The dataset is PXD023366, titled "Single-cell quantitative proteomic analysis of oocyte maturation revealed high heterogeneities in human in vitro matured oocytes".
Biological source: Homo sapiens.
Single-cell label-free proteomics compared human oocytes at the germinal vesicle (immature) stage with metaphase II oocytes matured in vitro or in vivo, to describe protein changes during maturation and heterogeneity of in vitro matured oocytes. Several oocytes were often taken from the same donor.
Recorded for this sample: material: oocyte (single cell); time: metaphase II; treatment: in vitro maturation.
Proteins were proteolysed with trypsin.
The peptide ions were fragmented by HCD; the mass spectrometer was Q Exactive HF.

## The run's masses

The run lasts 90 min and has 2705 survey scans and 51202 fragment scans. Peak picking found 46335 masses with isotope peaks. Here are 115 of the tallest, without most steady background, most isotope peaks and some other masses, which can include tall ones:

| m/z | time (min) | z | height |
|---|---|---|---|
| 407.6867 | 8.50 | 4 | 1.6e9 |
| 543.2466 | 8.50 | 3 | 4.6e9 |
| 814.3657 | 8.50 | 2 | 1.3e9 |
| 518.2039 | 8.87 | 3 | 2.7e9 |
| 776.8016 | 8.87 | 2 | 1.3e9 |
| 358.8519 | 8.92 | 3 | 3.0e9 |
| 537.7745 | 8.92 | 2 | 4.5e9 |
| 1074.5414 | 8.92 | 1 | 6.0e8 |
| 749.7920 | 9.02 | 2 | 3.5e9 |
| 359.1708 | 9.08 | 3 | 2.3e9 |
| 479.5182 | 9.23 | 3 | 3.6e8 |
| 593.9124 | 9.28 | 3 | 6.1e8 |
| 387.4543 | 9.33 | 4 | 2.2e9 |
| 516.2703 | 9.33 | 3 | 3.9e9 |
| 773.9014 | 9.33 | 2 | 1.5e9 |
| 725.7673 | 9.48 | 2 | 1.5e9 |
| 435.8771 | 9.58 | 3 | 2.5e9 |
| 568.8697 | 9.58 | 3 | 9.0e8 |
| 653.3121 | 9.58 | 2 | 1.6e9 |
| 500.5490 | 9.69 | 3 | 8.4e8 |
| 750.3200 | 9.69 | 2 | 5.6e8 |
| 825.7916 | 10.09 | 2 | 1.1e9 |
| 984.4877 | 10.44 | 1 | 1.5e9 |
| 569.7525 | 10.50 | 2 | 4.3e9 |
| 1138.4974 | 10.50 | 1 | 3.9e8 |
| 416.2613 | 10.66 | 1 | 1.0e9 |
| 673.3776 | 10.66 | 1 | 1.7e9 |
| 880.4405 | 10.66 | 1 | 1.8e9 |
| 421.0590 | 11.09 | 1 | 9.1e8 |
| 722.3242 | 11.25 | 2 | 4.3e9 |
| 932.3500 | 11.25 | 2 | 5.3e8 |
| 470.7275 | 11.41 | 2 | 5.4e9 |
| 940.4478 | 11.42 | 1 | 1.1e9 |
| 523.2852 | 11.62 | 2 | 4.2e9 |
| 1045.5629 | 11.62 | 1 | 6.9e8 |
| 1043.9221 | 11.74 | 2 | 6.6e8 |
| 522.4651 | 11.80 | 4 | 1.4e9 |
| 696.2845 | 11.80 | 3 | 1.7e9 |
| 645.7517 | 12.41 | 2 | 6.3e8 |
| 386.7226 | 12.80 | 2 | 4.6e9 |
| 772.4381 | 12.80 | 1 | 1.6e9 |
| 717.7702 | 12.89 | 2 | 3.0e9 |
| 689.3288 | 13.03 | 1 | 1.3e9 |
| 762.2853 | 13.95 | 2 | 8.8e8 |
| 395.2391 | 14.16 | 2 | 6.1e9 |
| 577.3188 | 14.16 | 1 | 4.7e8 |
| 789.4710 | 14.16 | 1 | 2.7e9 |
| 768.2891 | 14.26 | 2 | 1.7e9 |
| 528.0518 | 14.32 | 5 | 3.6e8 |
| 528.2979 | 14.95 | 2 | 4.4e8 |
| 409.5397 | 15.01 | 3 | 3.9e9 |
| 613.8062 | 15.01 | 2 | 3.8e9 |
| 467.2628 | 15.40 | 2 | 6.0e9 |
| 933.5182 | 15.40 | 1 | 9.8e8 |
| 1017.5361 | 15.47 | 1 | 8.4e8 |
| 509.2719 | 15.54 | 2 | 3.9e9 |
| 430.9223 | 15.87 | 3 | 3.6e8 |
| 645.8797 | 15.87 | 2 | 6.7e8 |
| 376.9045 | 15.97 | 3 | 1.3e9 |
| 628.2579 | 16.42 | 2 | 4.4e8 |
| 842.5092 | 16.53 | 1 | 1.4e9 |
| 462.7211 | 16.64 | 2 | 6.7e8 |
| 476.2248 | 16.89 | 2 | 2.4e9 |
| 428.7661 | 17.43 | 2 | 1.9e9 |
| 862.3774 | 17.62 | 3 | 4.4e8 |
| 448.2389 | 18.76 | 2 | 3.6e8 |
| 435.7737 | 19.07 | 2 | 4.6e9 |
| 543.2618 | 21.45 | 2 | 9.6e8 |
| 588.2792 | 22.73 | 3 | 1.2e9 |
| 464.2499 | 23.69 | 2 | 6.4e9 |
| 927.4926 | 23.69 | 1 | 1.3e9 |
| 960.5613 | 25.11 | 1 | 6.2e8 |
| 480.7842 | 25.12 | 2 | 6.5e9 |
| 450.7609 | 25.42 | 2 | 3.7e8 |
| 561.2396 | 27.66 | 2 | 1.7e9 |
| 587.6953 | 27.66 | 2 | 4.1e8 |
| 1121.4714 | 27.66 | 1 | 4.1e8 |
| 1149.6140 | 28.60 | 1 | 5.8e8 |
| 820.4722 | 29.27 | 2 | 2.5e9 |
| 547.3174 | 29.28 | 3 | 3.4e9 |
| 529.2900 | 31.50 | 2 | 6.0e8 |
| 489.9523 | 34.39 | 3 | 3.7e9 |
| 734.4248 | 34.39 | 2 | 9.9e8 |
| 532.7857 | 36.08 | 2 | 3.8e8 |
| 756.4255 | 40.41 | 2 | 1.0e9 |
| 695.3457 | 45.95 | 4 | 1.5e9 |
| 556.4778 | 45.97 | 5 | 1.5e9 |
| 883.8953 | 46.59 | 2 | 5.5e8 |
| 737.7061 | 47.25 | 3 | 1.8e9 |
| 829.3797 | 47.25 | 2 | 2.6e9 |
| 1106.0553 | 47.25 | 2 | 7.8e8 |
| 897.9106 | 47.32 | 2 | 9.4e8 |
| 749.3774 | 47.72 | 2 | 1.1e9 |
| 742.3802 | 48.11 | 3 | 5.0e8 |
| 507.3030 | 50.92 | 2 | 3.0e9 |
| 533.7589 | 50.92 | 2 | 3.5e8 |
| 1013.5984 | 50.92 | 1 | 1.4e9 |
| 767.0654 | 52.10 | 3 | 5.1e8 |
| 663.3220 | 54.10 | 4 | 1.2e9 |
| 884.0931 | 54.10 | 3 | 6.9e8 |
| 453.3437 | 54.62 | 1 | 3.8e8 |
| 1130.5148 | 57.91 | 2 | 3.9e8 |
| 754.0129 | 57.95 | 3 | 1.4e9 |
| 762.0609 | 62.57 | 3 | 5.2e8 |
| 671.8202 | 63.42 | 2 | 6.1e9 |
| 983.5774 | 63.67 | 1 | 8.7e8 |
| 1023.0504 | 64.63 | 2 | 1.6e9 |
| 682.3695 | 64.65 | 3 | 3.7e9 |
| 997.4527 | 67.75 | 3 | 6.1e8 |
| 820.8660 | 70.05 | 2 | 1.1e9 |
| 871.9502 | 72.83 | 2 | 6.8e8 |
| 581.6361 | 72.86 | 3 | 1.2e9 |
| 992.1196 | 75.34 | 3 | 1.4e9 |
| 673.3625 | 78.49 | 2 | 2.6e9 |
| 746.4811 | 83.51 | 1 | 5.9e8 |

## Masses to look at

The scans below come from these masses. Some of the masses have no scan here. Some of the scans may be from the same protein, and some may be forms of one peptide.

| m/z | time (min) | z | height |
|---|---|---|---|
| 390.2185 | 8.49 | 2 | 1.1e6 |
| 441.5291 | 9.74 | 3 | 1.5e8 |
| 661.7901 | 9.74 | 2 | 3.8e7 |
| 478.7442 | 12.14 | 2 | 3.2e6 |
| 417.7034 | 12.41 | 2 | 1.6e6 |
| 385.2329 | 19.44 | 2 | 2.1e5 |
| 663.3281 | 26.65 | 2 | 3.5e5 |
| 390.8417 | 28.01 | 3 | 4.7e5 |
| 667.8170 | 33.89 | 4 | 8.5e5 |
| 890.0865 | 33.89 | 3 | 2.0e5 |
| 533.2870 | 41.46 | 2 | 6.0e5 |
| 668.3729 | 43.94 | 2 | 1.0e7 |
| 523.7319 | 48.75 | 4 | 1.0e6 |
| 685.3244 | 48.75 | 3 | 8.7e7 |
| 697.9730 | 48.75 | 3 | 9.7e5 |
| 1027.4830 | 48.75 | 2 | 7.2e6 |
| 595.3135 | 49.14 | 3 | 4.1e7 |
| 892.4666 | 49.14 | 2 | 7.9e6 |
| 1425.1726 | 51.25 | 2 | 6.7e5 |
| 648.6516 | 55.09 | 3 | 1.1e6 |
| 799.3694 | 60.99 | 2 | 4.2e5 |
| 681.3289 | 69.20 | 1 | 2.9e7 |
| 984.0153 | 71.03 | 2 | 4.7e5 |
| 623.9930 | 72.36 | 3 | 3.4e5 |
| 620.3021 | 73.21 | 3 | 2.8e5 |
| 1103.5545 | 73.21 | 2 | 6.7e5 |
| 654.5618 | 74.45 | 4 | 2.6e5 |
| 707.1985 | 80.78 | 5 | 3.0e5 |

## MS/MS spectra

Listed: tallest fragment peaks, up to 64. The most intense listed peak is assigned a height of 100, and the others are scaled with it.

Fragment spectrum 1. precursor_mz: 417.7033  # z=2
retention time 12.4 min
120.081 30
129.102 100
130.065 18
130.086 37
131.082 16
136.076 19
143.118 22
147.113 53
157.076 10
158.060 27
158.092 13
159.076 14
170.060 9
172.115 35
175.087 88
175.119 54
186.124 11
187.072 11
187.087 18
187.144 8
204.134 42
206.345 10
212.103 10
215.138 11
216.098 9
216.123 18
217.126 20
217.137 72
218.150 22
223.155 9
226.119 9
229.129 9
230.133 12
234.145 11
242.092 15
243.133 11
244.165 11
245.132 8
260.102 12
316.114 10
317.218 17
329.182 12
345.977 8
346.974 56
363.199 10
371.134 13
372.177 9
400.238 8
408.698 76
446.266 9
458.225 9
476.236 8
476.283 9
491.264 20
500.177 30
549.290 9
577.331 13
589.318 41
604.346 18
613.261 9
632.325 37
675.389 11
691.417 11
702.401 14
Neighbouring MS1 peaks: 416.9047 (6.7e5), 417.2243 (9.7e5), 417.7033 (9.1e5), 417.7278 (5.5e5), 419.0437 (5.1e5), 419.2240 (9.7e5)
Best match: MQEEGLK
Probability: 35%
Lower-ranked matches: MAGELADK (35%); EDLEEAK with an M+1 precursor (10%)
Marked peaks under the best match: 129.102 y_1-H2O, 408.698 prec-H2O²⁺, 147.113 y_1, 130.086 y_1-NH3, 500.177 b_4-H2O, 317.218 y_3, 242.092 b_2-H2O, 371.134 b_3-H2O, 260.102 b_2, 446.266 y_4

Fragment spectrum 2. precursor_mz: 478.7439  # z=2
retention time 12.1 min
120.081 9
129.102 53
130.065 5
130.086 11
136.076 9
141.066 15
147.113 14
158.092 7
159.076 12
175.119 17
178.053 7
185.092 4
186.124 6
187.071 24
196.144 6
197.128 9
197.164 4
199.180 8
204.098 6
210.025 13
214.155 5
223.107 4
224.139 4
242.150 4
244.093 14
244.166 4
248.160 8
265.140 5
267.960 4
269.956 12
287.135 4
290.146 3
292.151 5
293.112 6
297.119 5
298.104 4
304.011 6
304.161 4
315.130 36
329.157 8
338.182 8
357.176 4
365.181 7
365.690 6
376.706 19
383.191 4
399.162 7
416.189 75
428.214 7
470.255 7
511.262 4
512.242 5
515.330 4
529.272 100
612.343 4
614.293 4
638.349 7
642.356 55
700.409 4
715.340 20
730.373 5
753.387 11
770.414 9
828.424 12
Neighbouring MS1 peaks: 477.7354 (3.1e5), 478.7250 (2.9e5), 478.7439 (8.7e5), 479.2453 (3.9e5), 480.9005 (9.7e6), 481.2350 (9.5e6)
Best match: ADQLLSN(-nh3)GR
Probability: 70%
Marked peaks: 529.272 y_5, 416.189 y_4, 642.356 y_6, 315.130 b_3, 187.071 b_2, 376.706 y_7-H2O²⁺, 175.119 y_1, 244.093 int. DQ, 159.076 a_2, 753.387 y_7-NH3, 770.414 y_7, 329.157 y_3, 399.162 y_4-NH3, 428.214 b_4, 158.092 y_1-NH3, 265.140 y_5²⁺, 214.155 int. QL-CO, 512.242 y_5-NH3, 297.119 b_3-H2O, 357.176 int. DQL, 242.150 int. QL, 511.262 y_5-H2O, 287.135 a_3, 298.104 b_3-NH3

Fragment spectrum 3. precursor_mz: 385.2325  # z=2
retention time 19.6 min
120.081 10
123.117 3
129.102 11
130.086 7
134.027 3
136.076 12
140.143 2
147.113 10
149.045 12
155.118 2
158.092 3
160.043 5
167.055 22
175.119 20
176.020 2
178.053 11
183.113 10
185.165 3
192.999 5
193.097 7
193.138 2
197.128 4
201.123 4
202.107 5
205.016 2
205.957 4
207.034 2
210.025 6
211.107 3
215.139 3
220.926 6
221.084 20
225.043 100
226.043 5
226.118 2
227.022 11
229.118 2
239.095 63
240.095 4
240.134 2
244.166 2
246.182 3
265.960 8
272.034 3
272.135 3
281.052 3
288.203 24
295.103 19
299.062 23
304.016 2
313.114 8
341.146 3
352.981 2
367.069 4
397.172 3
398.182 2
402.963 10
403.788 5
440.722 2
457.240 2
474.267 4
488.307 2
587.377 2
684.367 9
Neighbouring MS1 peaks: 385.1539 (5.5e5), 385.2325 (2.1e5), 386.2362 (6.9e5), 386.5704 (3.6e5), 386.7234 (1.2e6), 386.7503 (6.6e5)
Best match: LT(-h2o)VADIR
Probability: 35%
Marked peaks: 288.203 y_2, 175.119 y_1, 474.267 y_4, 197.128 b_2, 158.092 y_1-NH3, 457.240 y_4-NH3

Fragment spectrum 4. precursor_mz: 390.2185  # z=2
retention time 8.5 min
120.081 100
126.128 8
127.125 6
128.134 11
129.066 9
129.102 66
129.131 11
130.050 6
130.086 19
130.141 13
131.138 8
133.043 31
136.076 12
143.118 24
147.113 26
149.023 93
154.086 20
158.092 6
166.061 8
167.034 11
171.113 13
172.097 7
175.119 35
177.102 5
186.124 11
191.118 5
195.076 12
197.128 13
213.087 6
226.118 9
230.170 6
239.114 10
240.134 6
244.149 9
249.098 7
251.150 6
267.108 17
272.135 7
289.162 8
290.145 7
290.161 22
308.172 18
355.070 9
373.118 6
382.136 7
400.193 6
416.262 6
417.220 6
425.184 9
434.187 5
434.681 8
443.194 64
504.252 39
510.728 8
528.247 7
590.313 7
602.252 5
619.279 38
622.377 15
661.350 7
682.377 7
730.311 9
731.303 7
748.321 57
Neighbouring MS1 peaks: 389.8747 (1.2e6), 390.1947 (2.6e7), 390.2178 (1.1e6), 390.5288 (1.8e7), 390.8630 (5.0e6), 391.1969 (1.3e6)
Best match: unidentified

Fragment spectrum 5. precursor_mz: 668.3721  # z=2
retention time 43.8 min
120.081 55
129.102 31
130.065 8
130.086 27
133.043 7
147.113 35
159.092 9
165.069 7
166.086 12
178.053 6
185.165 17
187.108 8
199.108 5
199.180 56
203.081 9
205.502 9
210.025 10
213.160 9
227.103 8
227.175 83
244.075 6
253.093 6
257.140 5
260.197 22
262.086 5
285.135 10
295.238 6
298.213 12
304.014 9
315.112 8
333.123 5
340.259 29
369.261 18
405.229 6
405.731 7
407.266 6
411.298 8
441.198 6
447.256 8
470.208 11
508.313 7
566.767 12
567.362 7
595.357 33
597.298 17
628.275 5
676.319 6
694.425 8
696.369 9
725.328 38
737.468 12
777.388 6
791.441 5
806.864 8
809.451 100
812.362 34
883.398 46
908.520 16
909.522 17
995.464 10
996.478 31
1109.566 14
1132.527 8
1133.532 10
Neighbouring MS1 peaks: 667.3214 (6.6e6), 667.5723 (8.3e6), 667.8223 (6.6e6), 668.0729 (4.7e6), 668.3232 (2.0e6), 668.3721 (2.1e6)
Best match: LLLLASPSAC(cam)YK
Probability: 99%
Marked peaks: 227.175 b_2, 199.180 a_2, 883.398 y_8, 725.328 y_6, 147.113 y_1, 812.362 y_7, 996.478 y_9, 129.102 y_1-H2O, 340.259 b_3, 130.086 y_1-NH3, 1109.566 y_10, 298.213 int. LLA, 470.208 y_3, 411.298 int. LLLA, 133.043 immonium C(cam), 628.275 y_5

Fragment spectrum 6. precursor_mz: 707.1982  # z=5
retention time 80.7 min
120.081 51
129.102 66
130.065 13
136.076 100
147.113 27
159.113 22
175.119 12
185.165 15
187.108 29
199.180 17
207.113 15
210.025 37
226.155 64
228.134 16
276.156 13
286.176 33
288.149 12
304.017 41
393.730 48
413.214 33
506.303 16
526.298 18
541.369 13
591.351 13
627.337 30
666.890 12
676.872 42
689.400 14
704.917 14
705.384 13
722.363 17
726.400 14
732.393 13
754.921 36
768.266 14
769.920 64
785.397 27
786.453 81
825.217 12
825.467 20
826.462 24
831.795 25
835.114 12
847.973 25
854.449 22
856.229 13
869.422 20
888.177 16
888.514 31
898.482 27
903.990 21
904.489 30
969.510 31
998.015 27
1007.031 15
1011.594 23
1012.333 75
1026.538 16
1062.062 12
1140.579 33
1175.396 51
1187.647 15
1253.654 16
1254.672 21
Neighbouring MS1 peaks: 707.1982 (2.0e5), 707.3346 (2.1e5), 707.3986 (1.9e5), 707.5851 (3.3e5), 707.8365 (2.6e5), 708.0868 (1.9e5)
Best match: SFARPYFPDLLRMIVMGKNLGIPKPFGPQIK with an M+1 precursor
Probability: 90%
Marked peaks: 136.076 immonium Y, 786.453 y_7, 129.102 y_1-H2O, 120.081 immonium F, 393.730 y_7²⁺, 969.510 b_16²⁺, 888.514 y_24³⁺ isotope, 904.489 b_15²⁺ isotope, 998.015 b_17²⁺, 147.113 y_1, 1011.594 y_9, 854.449 b_14²⁺, 903.990 b_15²⁺, 869.422 b_7, 722.363 b_6, 888.177 y_24³⁺, 506.303 y_9²⁺, 207.113 a_2, 689.400 y_6, 726.400 int. PDLLRM, 704.917 y_13²⁺, 591.351 y_11²⁺, 732.393 b_12²⁺, 1062.062 b_18²⁺

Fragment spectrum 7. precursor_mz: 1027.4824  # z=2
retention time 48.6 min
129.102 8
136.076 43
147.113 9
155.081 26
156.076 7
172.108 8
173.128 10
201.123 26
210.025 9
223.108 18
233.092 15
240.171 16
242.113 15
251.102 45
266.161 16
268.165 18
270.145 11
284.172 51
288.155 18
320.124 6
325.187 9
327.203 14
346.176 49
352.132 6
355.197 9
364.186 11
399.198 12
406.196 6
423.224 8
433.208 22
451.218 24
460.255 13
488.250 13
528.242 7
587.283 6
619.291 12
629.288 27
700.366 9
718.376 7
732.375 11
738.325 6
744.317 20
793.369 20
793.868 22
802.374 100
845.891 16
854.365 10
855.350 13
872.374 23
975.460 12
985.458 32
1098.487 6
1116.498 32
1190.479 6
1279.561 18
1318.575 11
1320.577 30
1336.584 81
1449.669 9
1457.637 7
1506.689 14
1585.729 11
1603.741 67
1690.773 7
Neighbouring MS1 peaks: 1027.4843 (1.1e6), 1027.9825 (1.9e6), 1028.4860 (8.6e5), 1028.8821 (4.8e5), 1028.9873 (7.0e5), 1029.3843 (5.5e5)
Best match: YSLSPGIGYMIQDTEDHK
Probability: 99%
Marked peaks: 802.374 y_14²⁺, 1336.584 y_11, 1603.741 y_14, 284.172 y_2, 346.176 b_3-H2O, 251.102 b_2, 136.076 immonium Y, 1116.498 y_9, 985.458 y_8, 629.288 y_5, 201.123 int. SL, 155.081 int. PG, 451.218 b_4, 872.374 y_7, 793.868 y_14-NH3²⁺, 433.208 b_4-H2O, 744.317 y_6, 793.369 y_14-H2O²⁺, 288.155 int. SLS, 268.165 int. PGI, 223.108 a_2, 1279.561 y_10, 845.891 y_15²⁺, 266.161 y_2-H2O, 233.092 b_2-H2O, 242.113 int. SPG, 1506.689 y_13, 488.250 int. PGIGY, 855.350 y_7-NH3, 619.291 int. PGIGYM, 399.198 y_3, 364.186 b_3, 1318.575 y_11-H2O, 1585.729 y_14-H2O, 270.145 int. SLS-H2O, 173.128 int. SL-CO, 854.365 y_7-H2O, 1449.669 y_12, 355.197 int. LSPG, 325.187 int. PGIG, 147.113 y_1, 700.366 b_7-H2O, 423.224 a_4, 129.102 y_1-H2O, 718.376 b_7, 1690.773 y_15, 528.242 y_4, 352.132 int. GYM, 587.283 b_6-H2O, 1098.487 y_9-H2O

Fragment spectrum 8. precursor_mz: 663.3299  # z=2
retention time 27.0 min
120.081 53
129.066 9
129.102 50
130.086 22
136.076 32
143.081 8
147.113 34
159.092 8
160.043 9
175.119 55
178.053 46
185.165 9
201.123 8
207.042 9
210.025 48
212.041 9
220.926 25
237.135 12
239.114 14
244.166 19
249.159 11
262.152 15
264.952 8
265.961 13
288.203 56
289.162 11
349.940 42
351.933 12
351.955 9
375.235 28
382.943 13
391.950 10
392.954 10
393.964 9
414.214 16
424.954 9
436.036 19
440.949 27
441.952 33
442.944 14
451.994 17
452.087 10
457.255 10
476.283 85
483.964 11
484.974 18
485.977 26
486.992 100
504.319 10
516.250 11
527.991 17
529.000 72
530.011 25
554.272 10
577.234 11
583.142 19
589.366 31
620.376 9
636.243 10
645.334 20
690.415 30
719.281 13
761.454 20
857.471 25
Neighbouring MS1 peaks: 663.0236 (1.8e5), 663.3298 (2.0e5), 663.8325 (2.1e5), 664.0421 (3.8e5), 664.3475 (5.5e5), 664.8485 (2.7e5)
Best match: YLHC(triox)ATITSLR
Probability: 90%
Marked peaks: 476.283 y_4, 288.203 y_2, 175.119 y_1, 136.076 immonium Y, 589.366 y_5, 690.415 y_6, 375.235 y_3, 761.454 y_7, 414.214 b_3, 719.281 b_6-H2O, 516.250 y_9-H2O²⁺, 249.159 a_2, 636.243 b_5

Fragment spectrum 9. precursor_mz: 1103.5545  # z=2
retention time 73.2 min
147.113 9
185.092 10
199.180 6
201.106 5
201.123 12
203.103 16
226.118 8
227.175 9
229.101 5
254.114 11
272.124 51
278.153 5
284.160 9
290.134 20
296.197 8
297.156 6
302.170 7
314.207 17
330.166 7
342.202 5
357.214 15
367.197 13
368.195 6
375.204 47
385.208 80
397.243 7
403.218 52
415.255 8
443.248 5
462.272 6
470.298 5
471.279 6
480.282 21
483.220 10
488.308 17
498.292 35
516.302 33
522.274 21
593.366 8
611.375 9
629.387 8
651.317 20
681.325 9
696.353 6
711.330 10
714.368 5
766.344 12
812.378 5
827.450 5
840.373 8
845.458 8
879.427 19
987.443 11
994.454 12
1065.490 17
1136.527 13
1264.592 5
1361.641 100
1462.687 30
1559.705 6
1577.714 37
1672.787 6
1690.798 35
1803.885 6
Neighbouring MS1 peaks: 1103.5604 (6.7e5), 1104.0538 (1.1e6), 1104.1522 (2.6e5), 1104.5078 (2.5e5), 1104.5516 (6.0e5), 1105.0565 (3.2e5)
Best match: TTSLILDTPQAADLDEFPMK
Probability: 99%
Marked peaks: 1361.641 y_12, 385.208 b_4-H2O, 403.218 b_4, 272.124 b_3-H2O, 375.204 y_3, 1577.714 y_14, 1690.798 y_15, 498.292 b_5-H2O, 516.302 b_5, 1462.687 y_13, 522.274 y_4, 651.317 y_5, 290.134 b_3, 879.427 y_7, 488.308 a_5, 314.207 int. SLI, 1065.490 y_9, 203.103 b_2, 1136.527 y_10, 201.123 int. SL, 766.344 y_6, 994.454 y_8, 185.092 b_2-H2O, 483.220 int. PQAAD, 284.160 int. TSL-H2O, 611.375 b_6-H2O, 681.325 y_12²⁺, 147.113 y_1, 227.175 int. LI, 226.118 int. PQ, 415.255 int. TSLI, 845.458 b_8, 296.197 int. SLI-H2O, 629.387 b_6, 330.166 int. LDT, 302.170 int. TSL, 1559.705 y_14-H2O, 297.156 int. PQA, 1803.885 y_16, 199.180 int. LI-CO, 1672.787 y_15-H2O, 368.195 int. PQAA, 201.106 int. PM-CO, 443.248 int. ILDT, 278.153 y_2, 827.450 b_8-H2O, 342.202 int. ILD, 1264.592 y_11, 229.101 int. PM

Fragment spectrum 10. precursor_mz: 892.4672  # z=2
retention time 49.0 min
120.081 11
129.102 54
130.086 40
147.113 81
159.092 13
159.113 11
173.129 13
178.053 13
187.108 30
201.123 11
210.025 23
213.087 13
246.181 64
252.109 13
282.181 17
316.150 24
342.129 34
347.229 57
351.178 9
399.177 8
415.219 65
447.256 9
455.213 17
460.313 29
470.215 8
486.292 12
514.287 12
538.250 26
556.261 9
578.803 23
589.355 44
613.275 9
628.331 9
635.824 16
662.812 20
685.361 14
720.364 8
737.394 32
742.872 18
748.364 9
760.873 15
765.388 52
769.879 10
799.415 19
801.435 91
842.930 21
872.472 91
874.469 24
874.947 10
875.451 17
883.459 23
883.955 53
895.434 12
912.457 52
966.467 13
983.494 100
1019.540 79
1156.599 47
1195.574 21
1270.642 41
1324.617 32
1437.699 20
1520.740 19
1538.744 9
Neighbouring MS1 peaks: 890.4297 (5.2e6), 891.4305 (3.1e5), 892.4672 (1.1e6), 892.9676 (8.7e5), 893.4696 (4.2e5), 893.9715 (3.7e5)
Best match: VSLDVNHFAPDELTVK
Probability: 99%
Marked peaks: 983.494 b_9, 801.435 y_7, 872.472 y_8, 147.113 y_1, 1019.540 y_9, 415.219 b_4, 246.181 y_2, 347.229 y_3, 129.102 y_1-H2O, 883.955 prec-NH3²⁺, 765.388 b_7, 912.457 b_8, 1156.599 y_10, 589.355 y_5, 1270.642 y_11, 130.086 y_1-NH3, 342.129 int. PDE, 1324.617 b_12, 737.394 a_7, 187.108 b_2, 460.313 y_4, 316.150 int. SLD, 883.459 prec-H2O²⁺, 578.803 y_10²⁺, 842.930 y_15²⁺, 1195.574 b_11, 662.812 b_12²⁺, 1437.699 b_13, 1520.740 b_14-H2O, 799.415 y_14²⁺, 742.872 y_13²⁺, 282.181 b_3-H2O, 455.213 int. PDEL, 635.824 y_11²⁺, 760.873 b_14-H2O²⁺, 685.361 y_12²⁺, 966.467 b_9-NH3, 173.129 int. SL-CO, 213.087 int. PD, 252.109 int. NH, 514.287 b_5, 486.292 a_5, 895.434 b_8-NH3, 201.123 int. SL, 159.113 a_2, 120.081 immonium F, 769.879 b_14²⁺, 556.261 int. PDELT, 628.331 b_6, 351.178 int. VNH, 748.364 b_7-NH3, 1538.744 b_14, 399.177 int. NHF, 470.215 int. NHFA

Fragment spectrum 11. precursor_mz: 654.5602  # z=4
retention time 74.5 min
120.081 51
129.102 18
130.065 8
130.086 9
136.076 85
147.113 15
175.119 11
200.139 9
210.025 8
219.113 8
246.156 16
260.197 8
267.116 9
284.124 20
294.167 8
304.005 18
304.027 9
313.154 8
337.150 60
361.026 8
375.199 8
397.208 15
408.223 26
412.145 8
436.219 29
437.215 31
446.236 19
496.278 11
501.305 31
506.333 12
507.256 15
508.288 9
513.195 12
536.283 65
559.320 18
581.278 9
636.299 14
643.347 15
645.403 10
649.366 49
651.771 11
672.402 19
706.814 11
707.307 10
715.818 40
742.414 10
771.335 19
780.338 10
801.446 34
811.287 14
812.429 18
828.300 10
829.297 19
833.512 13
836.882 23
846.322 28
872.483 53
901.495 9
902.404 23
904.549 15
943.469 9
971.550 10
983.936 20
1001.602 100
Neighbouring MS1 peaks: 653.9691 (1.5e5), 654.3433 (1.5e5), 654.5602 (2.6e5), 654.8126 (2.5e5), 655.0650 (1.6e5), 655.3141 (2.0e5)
Best match: HGLEVIYMIEPIDEYC(cam)VQQLK with a calcium ion in place of two protons (+37.947 Da) (unlocalised)
Probability: 40%
Marked peaks: 136.076 immonium Y, 536.283 b_5, 649.366 b_6, 715.818 y_11²⁺, 437.215 b_4, 902.404 y_14²⁺, 836.882 y_13²⁺, 983.936 y_15²⁺, 771.335 y_12-H2O²⁺, 812.429 b_7, 129.102 y_1-H2O, 147.113 y_1, 706.814 y_11-H2O²⁺, 707.307 y_11-NH3²⁺, 780.338 y_12²⁺, 508.288 a_5, 130.086 y_1-NH3, 943.469 b_8, 219.113 b_4²⁺, 260.197 y_2

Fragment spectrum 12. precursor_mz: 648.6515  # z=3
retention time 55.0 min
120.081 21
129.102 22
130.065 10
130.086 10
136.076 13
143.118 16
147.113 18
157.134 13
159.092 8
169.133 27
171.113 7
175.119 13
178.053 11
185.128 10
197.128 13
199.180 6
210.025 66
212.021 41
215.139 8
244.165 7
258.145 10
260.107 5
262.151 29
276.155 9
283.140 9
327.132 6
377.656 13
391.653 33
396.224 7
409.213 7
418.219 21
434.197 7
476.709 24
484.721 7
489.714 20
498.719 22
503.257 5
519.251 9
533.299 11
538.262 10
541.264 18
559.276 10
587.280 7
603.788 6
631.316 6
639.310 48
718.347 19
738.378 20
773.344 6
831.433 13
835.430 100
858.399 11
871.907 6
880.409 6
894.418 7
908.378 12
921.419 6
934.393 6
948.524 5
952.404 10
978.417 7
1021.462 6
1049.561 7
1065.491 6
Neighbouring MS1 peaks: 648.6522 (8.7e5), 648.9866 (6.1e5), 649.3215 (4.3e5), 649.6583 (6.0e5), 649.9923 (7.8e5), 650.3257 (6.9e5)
Best match: LATQSNEITIPVTFESR, carrying a calcium ion in place of two protons (+37.947 Da) at an undetermined site
Probability: 90%
Marked peaks: 835.430 y_7, 639.310 y_5, 262.151 y_2, 418.219 y_7²⁺, 120.081 immonium F, 738.378 y_6, 157.134 a_2, 175.119 y_1, 185.128 b_2, 538.262 y_4, 978.417 b_9-H2O, 396.224 b_4-H2O, 1049.561 y_9, 587.280 y_15³⁺, 409.213 y_7-H2O²⁺, 871.907 y_15-NH3²⁺, 880.409 y_15²⁺

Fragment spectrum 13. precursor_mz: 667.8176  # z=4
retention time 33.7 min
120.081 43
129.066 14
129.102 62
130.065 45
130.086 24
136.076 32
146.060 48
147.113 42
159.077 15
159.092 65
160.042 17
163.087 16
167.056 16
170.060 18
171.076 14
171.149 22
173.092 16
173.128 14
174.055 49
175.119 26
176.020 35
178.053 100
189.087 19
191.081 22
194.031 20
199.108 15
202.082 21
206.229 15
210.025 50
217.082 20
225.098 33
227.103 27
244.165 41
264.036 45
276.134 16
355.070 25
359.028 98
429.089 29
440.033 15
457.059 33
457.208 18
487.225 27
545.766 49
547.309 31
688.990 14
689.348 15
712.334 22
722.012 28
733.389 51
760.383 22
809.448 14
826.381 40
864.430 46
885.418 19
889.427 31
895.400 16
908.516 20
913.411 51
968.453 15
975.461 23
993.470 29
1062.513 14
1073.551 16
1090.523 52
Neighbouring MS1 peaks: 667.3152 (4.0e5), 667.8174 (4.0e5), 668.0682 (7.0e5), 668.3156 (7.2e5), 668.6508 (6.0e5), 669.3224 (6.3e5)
Best match: DDVHAKDNTRPGANSPEMWSEAIK
Probability: 90%
Marked peaks: 159.092 immonium W, 129.102 y_1-H2O, 1090.523 y_9, 733.389 y_6, 545.766 y_9²⁺, 864.430 y_7, 147.113 y_1, 547.309 y_5, 993.470 y_8, 487.225 int. DNTR, 130.086 y_1-NH3, 975.461 y_8-H2O

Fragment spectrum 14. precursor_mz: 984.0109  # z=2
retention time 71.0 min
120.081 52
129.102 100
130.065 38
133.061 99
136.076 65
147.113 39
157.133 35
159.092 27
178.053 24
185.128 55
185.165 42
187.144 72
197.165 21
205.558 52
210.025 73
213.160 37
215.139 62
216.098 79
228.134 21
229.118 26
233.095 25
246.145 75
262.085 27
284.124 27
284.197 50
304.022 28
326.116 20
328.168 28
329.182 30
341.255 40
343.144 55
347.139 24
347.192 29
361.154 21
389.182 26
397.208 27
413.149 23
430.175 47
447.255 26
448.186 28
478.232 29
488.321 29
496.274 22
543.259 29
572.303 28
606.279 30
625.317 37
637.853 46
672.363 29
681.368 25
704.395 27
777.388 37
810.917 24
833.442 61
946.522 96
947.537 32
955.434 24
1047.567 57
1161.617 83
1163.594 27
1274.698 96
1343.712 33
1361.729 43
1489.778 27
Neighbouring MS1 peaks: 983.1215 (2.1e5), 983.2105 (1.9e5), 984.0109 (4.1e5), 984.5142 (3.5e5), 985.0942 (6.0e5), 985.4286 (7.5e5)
Best match: KVIFSEEITNLSQMTLN
Probability: 99%
Marked peaks: 133.061 y_1, 1274.698 b_11, 946.522 b_8, 1161.617 b_10, 216.098 int. TN, 246.145 y_2, 187.144 int. IT-CO, 215.139 int. IT, 833.442 b_7, 1047.567 b_9, 343.144 int. QMT-H2O, 120.081 immonium F, 637.853 b_11²⁺, 1361.729 b_12, 185.165 int. VI-CO, 341.255 b_3, 213.160 int. VI, 1343.712 b_12-H2O, 329.182 y_3-H2O, 347.192 y_3, 672.363 b_12-H2O²⁺, 478.232 y_4, 488.321 b_4, 448.186 int. SQMT, 572.303 b_10-H2O²⁺, 1489.778 b_13, 704.395 b_6, 229.118 y_2-NH3, 681.368 b_12²⁺, 233.095 int. MT, 810.917 b_14²⁺, 347.139 int. SQM, 228.134 y_2-H2O, 361.154 int. QMT

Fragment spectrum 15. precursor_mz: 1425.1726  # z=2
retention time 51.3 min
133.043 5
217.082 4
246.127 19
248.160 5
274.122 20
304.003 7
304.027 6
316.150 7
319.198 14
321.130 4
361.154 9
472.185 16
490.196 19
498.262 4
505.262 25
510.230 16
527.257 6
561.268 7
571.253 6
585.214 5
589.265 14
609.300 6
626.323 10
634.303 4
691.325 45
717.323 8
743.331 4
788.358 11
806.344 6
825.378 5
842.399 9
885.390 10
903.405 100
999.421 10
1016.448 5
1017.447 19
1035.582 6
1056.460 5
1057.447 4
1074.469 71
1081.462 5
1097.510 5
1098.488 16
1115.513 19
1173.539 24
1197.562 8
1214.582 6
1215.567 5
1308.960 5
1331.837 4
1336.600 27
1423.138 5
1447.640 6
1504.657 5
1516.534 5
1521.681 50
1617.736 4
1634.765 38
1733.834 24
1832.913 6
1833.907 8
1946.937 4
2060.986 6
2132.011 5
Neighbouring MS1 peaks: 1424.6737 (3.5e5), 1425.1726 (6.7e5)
Best match: C(cam)ISEVQANNVVLGQYVGNPDGEGEATK with an M+1 precursor
Probability: 90%
Marked peaks: 903.405 y_9, 1074.469 y_11, 1521.681 y_15, 691.325 y_7, 1634.765 y_16, 1336.600 y_13, 505.262 y_5, 1173.539 y_12, 1733.834 y_17, 274.122 b_2, 1017.447 y_10, 1115.513 b_10, 490.196 b_4, 246.127 a_2, 472.185 b_4-H2O, 1098.488 b_10-NH3, 589.265 b_5, 319.198 y_3, 788.358 b_7, 999.421 b_9-NH3, 361.154 b_3, 1197.562 b_11-NH3, 717.323 b_6, 1833.907 y_18 isotope, 316.150 int. SEV, 561.268 a_5, 1447.640 y_14-NH3, 1214.582 b_11, 2060.986 y_20, 571.253 b_5-H2O, 1832.913 y_18, 806.344 y_8, 248.160 y_2, 1016.448 b_9, 1097.510 b_10-H2O, 1056.460 y_11-H2O, 1504.657 y_15-NH3, 2132.011 y_21, 133.043 a_1, 585.214 int. PDGEGE, 1057.447 y_11-NH3, 217.082 int. SE, 1946.937 y_19, 634.303 y_6, 1617.736 y_16-NH3

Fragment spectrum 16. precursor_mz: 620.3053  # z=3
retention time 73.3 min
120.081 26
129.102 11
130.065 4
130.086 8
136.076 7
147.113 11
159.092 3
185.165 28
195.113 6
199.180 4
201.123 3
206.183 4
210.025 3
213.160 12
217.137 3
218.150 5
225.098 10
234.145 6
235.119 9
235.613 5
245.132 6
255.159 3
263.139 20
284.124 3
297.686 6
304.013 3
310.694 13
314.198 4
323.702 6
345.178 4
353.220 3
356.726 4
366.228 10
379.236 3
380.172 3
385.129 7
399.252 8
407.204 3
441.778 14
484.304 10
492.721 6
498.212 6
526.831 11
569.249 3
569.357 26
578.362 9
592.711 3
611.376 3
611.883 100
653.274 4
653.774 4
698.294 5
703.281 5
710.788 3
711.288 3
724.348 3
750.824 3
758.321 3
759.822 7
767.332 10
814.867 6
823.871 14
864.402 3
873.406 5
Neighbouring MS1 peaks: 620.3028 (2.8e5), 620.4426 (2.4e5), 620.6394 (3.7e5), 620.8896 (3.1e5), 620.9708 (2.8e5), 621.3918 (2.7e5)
Best match: LVILDNYDLASEWAAK, carrying a potassium ion in place of a proton (+37.956 Da) at an undetermined site
Probability: 40%
Marked peaks: 185.165 a_2, 823.871 y_14²⁺, 213.160 b_2, 129.102 y_1-H2O, 147.113 y_1, 767.332 y_13²⁺, 130.086 y_1-NH3, 136.076 immonium Y, 814.867 y_14-H2O²⁺, 873.406 y_15²⁺, 218.150 y_2, 653.774 y_11²⁺ isotope, 653.274 y_11²⁺, 201.123 y_2-NH3, 711.288 y_12²⁺ isotope, 159.092 immonium W, 710.788 y_12²⁺, 758.321 y_13-H2O²⁺, 864.402 y_15-H2O²⁺

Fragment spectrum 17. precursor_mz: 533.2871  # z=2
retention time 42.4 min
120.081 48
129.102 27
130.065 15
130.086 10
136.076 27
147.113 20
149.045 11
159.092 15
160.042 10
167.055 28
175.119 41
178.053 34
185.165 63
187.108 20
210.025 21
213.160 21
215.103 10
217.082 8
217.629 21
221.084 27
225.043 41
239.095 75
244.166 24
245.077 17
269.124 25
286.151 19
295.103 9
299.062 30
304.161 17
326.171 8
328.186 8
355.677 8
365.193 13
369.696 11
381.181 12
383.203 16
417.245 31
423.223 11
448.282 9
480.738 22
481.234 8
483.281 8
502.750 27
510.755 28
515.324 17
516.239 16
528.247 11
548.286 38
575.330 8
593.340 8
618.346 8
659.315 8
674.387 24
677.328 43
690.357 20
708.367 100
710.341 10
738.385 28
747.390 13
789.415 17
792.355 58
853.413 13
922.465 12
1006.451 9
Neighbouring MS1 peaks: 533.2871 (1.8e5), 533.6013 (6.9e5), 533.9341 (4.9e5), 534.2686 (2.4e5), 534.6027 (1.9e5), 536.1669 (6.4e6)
Best match: LVDPLFSM(ox)K
Probability: 99%
Marked peaks: 185.165 a_2, 120.081 immonium F, 738.385 y_6, 129.102 y_1-H2O, 674.387 y_6-CH4SO, 213.160 b_2, 147.113 y_1, 789.415 y_7-CH4SO, 853.413 y_7, 381.181 y_3, 528.247 y_4, 369.696 y_6²⁺, 130.086 y_1-NH3, 328.186 b_3

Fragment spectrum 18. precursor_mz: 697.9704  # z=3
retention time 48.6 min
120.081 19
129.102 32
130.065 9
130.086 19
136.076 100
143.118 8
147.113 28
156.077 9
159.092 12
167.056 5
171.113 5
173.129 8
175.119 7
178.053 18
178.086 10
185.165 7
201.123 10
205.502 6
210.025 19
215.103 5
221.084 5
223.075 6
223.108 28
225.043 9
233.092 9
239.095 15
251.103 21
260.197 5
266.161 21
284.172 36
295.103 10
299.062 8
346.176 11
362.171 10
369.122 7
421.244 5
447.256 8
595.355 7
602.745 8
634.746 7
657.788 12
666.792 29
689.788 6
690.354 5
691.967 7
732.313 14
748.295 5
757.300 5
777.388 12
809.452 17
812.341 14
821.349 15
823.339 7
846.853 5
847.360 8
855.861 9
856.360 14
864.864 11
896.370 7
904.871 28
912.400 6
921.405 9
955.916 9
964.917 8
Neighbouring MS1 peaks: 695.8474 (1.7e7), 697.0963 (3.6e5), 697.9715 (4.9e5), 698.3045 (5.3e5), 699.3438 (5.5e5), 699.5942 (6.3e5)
Best match: YSLSPGIGYMIQDTEDHK with a calcium ion in place of two protons (+37.947 Da); the site is not settled
Probability: 40%
Marked peaks: 136.076 immonium Y, 284.172 y_2, 129.102 y_1-H2O, 147.113 y_1, 223.108 a_2, 266.161 y_2-H2O, 251.103 b_2, 130.086 y_1-NH3, 821.349 y_14²⁺, 812.341 y_14-H2O²⁺, 856.360 y_15-H2O²⁺ isotope, 864.864 y_15²⁺, 346.176 b_3-H2O, 201.123 int. SL, 921.405 y_16²⁺, 855.861 y_15-H2O²⁺, 955.916 y_17-H2O²⁺, 233.092 b_2-H2O, 173.129 int. SL-CO, 964.917 y_17²⁺, 143.118 int. GI-CO, 691.967 prec-H2O³⁺, 912.400 y_16-H2O²⁺, 171.113 int. GI

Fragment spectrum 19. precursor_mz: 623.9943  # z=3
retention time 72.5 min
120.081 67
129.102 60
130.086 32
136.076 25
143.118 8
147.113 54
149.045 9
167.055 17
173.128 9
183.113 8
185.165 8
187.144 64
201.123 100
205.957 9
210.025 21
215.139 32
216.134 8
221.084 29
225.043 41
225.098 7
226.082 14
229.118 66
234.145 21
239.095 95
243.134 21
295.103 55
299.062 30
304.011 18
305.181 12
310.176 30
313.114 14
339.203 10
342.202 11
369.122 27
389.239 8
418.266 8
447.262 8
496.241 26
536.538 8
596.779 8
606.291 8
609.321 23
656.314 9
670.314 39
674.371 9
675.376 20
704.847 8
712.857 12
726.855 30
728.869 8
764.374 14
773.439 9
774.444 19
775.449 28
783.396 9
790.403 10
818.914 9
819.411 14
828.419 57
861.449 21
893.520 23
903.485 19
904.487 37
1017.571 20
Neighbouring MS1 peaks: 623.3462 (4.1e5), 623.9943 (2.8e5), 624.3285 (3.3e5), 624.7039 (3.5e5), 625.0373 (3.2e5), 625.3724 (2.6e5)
Best match: TLAQLNPESSLFIIASK with a calcium ion in place of two protons (+37.947 Da) (unlocalised)
Probability: 40%
Marked peaks: 201.123 y_4-NH3²⁺, 120.081 immonium F, 187.144 a_2, 129.102 y_1-H2O, 828.419 y_15²⁺, 147.113 y_1, 130.086 y_1-NH3, 215.139 b_2, 234.145 y_2, 819.411 y_15-H2O²⁺, 305.181 y_3, 728.869 y_13²⁺, 216.134 y_2-H2O, 418.266 y_4

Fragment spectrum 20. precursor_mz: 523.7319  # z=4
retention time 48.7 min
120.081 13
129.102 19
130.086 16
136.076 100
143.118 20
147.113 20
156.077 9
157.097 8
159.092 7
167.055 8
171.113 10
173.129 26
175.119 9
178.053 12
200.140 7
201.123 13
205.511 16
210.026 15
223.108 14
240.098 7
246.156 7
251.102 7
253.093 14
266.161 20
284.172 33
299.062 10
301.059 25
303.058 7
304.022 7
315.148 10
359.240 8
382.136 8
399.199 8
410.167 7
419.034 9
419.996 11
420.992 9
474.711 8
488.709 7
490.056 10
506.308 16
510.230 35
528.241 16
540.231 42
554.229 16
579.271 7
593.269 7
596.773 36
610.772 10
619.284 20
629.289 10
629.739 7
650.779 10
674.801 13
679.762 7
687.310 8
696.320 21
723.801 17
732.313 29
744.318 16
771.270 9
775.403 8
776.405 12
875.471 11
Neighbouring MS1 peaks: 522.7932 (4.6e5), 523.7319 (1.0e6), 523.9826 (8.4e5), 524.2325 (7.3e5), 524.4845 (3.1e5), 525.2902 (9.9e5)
Best match: YSLSPGIGYMIQDTEDHK with a calcium ion in place of two protons (+37.947 Da) (unlocalised)
Probability: 40%
Marked peaks: 136.076 immonium Y, 510.230 y_4-H2O, 284.172 y_2, 147.113 y_1, 266.161 y_2-H2O, 129.102 y_1-H2O, 528.241 y_4, 744.318 y_12²⁺, 130.086 y_1-NH3, 223.108 a_2, 629.289 y_5, 315.148 y_5²⁺, 399.199 y_3, 775.403 b_8, 382.136 int. EDH, 251.102 b_2

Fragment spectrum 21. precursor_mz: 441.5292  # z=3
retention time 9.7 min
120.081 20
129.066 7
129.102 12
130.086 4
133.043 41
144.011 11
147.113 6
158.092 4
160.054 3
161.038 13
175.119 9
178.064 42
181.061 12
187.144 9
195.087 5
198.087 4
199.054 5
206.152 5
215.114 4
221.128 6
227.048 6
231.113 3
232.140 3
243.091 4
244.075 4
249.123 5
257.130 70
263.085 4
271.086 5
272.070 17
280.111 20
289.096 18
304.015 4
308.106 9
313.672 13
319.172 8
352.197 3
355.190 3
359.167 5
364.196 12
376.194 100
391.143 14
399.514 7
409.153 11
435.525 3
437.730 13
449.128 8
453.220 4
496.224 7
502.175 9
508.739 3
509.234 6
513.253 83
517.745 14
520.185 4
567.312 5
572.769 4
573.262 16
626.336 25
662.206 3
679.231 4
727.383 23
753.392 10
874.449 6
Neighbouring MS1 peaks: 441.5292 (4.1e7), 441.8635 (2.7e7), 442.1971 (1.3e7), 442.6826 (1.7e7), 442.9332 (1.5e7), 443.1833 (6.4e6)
Best match: C(cam)QC(cam)FTIHGSGR
Probability: 99%
Marked peaks: 376.194 y_4, 513.253 y_5, 257.130 y_5²⁺, 133.043 a_1, 626.336 y_6, 727.383 y_7, 120.081 immonium F, 280.111 int. C(cam)F-CO, 289.096 b_2, 272.070 b_2-NH3, 573.262 y_10-NH3²⁺, 391.143 int. C(cam)FT-H2O, 517.745 y_9²⁺, 437.730 y_8²⁺, 313.672 y_6²⁺, 364.196 y_7²⁺, 409.153 int. C(cam)FT, 175.119 y_1, 308.106 int. C(cam)F, 319.172 y_3, 449.128 b_3, 496.224 y_5-NH3, 874.449 y_8, 221.128 int. FT-CO, 509.234 y_9-NH3²⁺, 249.123 int. FT, 271.086 b_2-H2O, 195.087 int. HG, 359.167 y_4-NH3, 572.769 y_10-H2O²⁺, 158.092 y_1-NH3, 679.231 b_5-H2O, 215.114 y_2-NH3, 231.113 int. FT-H2O, 232.140 y_2, 352.197 int. TIH, 508.739 y_9-H2O²⁺, 355.190 y_7-H2O²⁺, 435.525 prec-H2O³⁺

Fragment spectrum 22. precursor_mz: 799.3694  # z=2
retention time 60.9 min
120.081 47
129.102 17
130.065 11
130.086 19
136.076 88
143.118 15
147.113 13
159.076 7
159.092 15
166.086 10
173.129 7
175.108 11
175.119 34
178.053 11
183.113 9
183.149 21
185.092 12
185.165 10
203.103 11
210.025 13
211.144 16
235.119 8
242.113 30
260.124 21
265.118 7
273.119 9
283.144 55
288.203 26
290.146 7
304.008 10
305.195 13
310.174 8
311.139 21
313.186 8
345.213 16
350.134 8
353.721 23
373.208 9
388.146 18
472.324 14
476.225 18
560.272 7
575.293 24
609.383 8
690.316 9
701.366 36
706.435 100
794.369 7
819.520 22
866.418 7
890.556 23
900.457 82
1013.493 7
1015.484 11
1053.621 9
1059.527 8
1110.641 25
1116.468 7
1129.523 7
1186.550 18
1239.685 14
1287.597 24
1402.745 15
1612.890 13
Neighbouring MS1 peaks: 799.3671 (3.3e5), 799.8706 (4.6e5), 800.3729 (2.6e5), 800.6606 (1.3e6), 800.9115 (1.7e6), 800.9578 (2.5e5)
Best match: FYTGNDPLDVWDR
Probability: 99%
Marked peaks: 136.076 immonium Y, 900.457 y_7, 283.144 a_2, 120.081 immonium F, 175.119 y_1, 1287.597 y_11, 575.293 y_4, 311.139 b_2, 1186.550 y_10, 388.146 int. TGND, 476.225 y_3, 159.092 immonium W, 1015.484 y_8, 690.316 y_5, 273.119 y_2-NH3, 1129.523 y_9, 290.146 y_2

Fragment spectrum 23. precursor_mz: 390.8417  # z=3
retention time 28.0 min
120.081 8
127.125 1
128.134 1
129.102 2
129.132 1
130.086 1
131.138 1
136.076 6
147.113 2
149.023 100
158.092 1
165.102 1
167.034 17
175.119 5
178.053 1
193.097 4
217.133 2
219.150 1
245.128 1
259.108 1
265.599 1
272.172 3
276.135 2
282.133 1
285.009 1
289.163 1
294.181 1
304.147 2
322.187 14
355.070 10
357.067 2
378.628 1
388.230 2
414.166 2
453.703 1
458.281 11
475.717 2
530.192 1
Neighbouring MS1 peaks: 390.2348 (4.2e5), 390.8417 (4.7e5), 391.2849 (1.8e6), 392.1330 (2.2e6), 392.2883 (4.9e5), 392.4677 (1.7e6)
Best match: GYLDDPTVPR and a calcium ion in place of two protons (+37.947 Da), position not fixed by the fragments
Probability: 25%
Marked peaks: 136.076 immonium Y, 175.119 y_1, 193.097 a_2, 272.172 y_2, 475.717 y_8²⁺, 158.092 y_1-NH3

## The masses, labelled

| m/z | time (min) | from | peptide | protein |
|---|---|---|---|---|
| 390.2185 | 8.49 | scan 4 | unknown | - |
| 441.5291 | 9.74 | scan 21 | C(cam)QC(cam)FTIHGSGR | PADI6 |
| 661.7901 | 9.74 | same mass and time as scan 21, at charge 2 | C(cam)QC(cam)FTIHGSGR | PADI6 |
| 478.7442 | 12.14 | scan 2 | ADQLLSN(-nh3)GR (uncertain) | PADI6, if the peptide is right |
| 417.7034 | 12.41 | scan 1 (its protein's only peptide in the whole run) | MQEEGLK (only a guess) | RAB44, if the peptide is right (rests on one peptide) |
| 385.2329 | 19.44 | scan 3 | LT(-h2o)VADIR (only a guess) | G6PD (or a close relative), if the peptide is right |
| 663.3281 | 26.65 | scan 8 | YLHC(triox)ATITSLR | CCNI2 |
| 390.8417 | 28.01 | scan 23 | GYLDDPTVPR with a calcium ion in place of two protons (+37.947 Da); the site is not settled (only a guess) | G6PD, if the peptide is right |
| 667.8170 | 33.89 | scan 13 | DDVHAKDNTRPGANSPEMWSEAIK | DDX1 |
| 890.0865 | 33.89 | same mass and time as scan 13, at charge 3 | DDVHAKDNTRPGANSPEMWSEAIK | DDX1 |
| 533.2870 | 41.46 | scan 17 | LVDPLFSM(ox)K | GNPDA2 |
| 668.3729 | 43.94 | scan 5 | LLLLASPSAC(cam)YK | PADI6 |
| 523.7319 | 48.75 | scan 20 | YSLSPGIGYMIQDTEDHK and a calcium ion in place of two protons (+37.947 Da), position not fixed by the fragments (only a guess) | PADI6, if the peptide is right |
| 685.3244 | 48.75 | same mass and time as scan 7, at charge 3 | YSLSPGIGYMIQDTEDHK | PADI6 |
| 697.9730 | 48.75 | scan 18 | YSLSPGIGYMIQDTEDHK and a calcium ion in place of two protons (+37.947 Da), position not fixed by the fragments (only a guess) | PADI6, if the peptide is right |
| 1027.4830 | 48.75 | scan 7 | YSLSPGIGYMIQDTEDHK | PADI6 |
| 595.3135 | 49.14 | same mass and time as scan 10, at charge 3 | VSLDVNHFAPDELTVK | HSPB1 |
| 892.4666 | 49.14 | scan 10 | VSLDVNHFAPDELTVK | HSPB1 |
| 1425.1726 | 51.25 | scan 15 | C(cam)ISEVQANNVVLGQYVGNPDGEGEATK with an M+1 precursor | G6PD |
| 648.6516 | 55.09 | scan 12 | LATQSNEITIPVTFESR + a calcium ion in place of two protons (+37.947 Da) (site open) | HSPB1 |
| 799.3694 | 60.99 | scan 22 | FYTGNDPLDVWDR | BUB1B |
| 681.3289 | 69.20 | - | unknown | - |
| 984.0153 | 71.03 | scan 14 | KVIFSEEITNLSQMTLN | PADI6 |
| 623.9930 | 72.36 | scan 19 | TLAQLNPESSLFIIASK + a calcium ion in place of two protons (+37.947 Da) (site open) (only a guess) | GPI, if the peptide is right |
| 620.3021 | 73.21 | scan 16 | LVILDNYDLASEWAAK with a potassium ion in place of a proton (+37.956 Da); the site is not settled (only a guess) | GNPDA2, if the peptide is right |
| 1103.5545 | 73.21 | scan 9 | TTSLILDTPQAADLDEFPMK | PADI6 |
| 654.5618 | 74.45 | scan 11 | HGLEVIYMIEPIDEYC(cam)VQQLK plus a calcium ion in place of two protons (+37.947 Da), site not determined (only a guess) | HSP90AA1, if the peptide is right |
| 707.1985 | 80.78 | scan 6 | SFARPYFPDLLRMIVMGKNLGIPKPFGPQIK with an M+1 precursor | PADI6 |

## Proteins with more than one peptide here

- Scans 5, 6, 7, 9, 14 and 21: 6 peptides of Inactive protein-arginine deiminase type-6 (PADI6, Q6TGC4). These scans cover residues 45-55, 179-195, 372-409, 501-512 and 608-638 of its 694 residues. Scans 2, 18 and 20 may belong here too.
- Scans 10 and 12: 2 peptides of Heat shock protein beta-1 (HSPB1, P04792). These scans cover residues 97-112 and 172-188 of its 205 residues.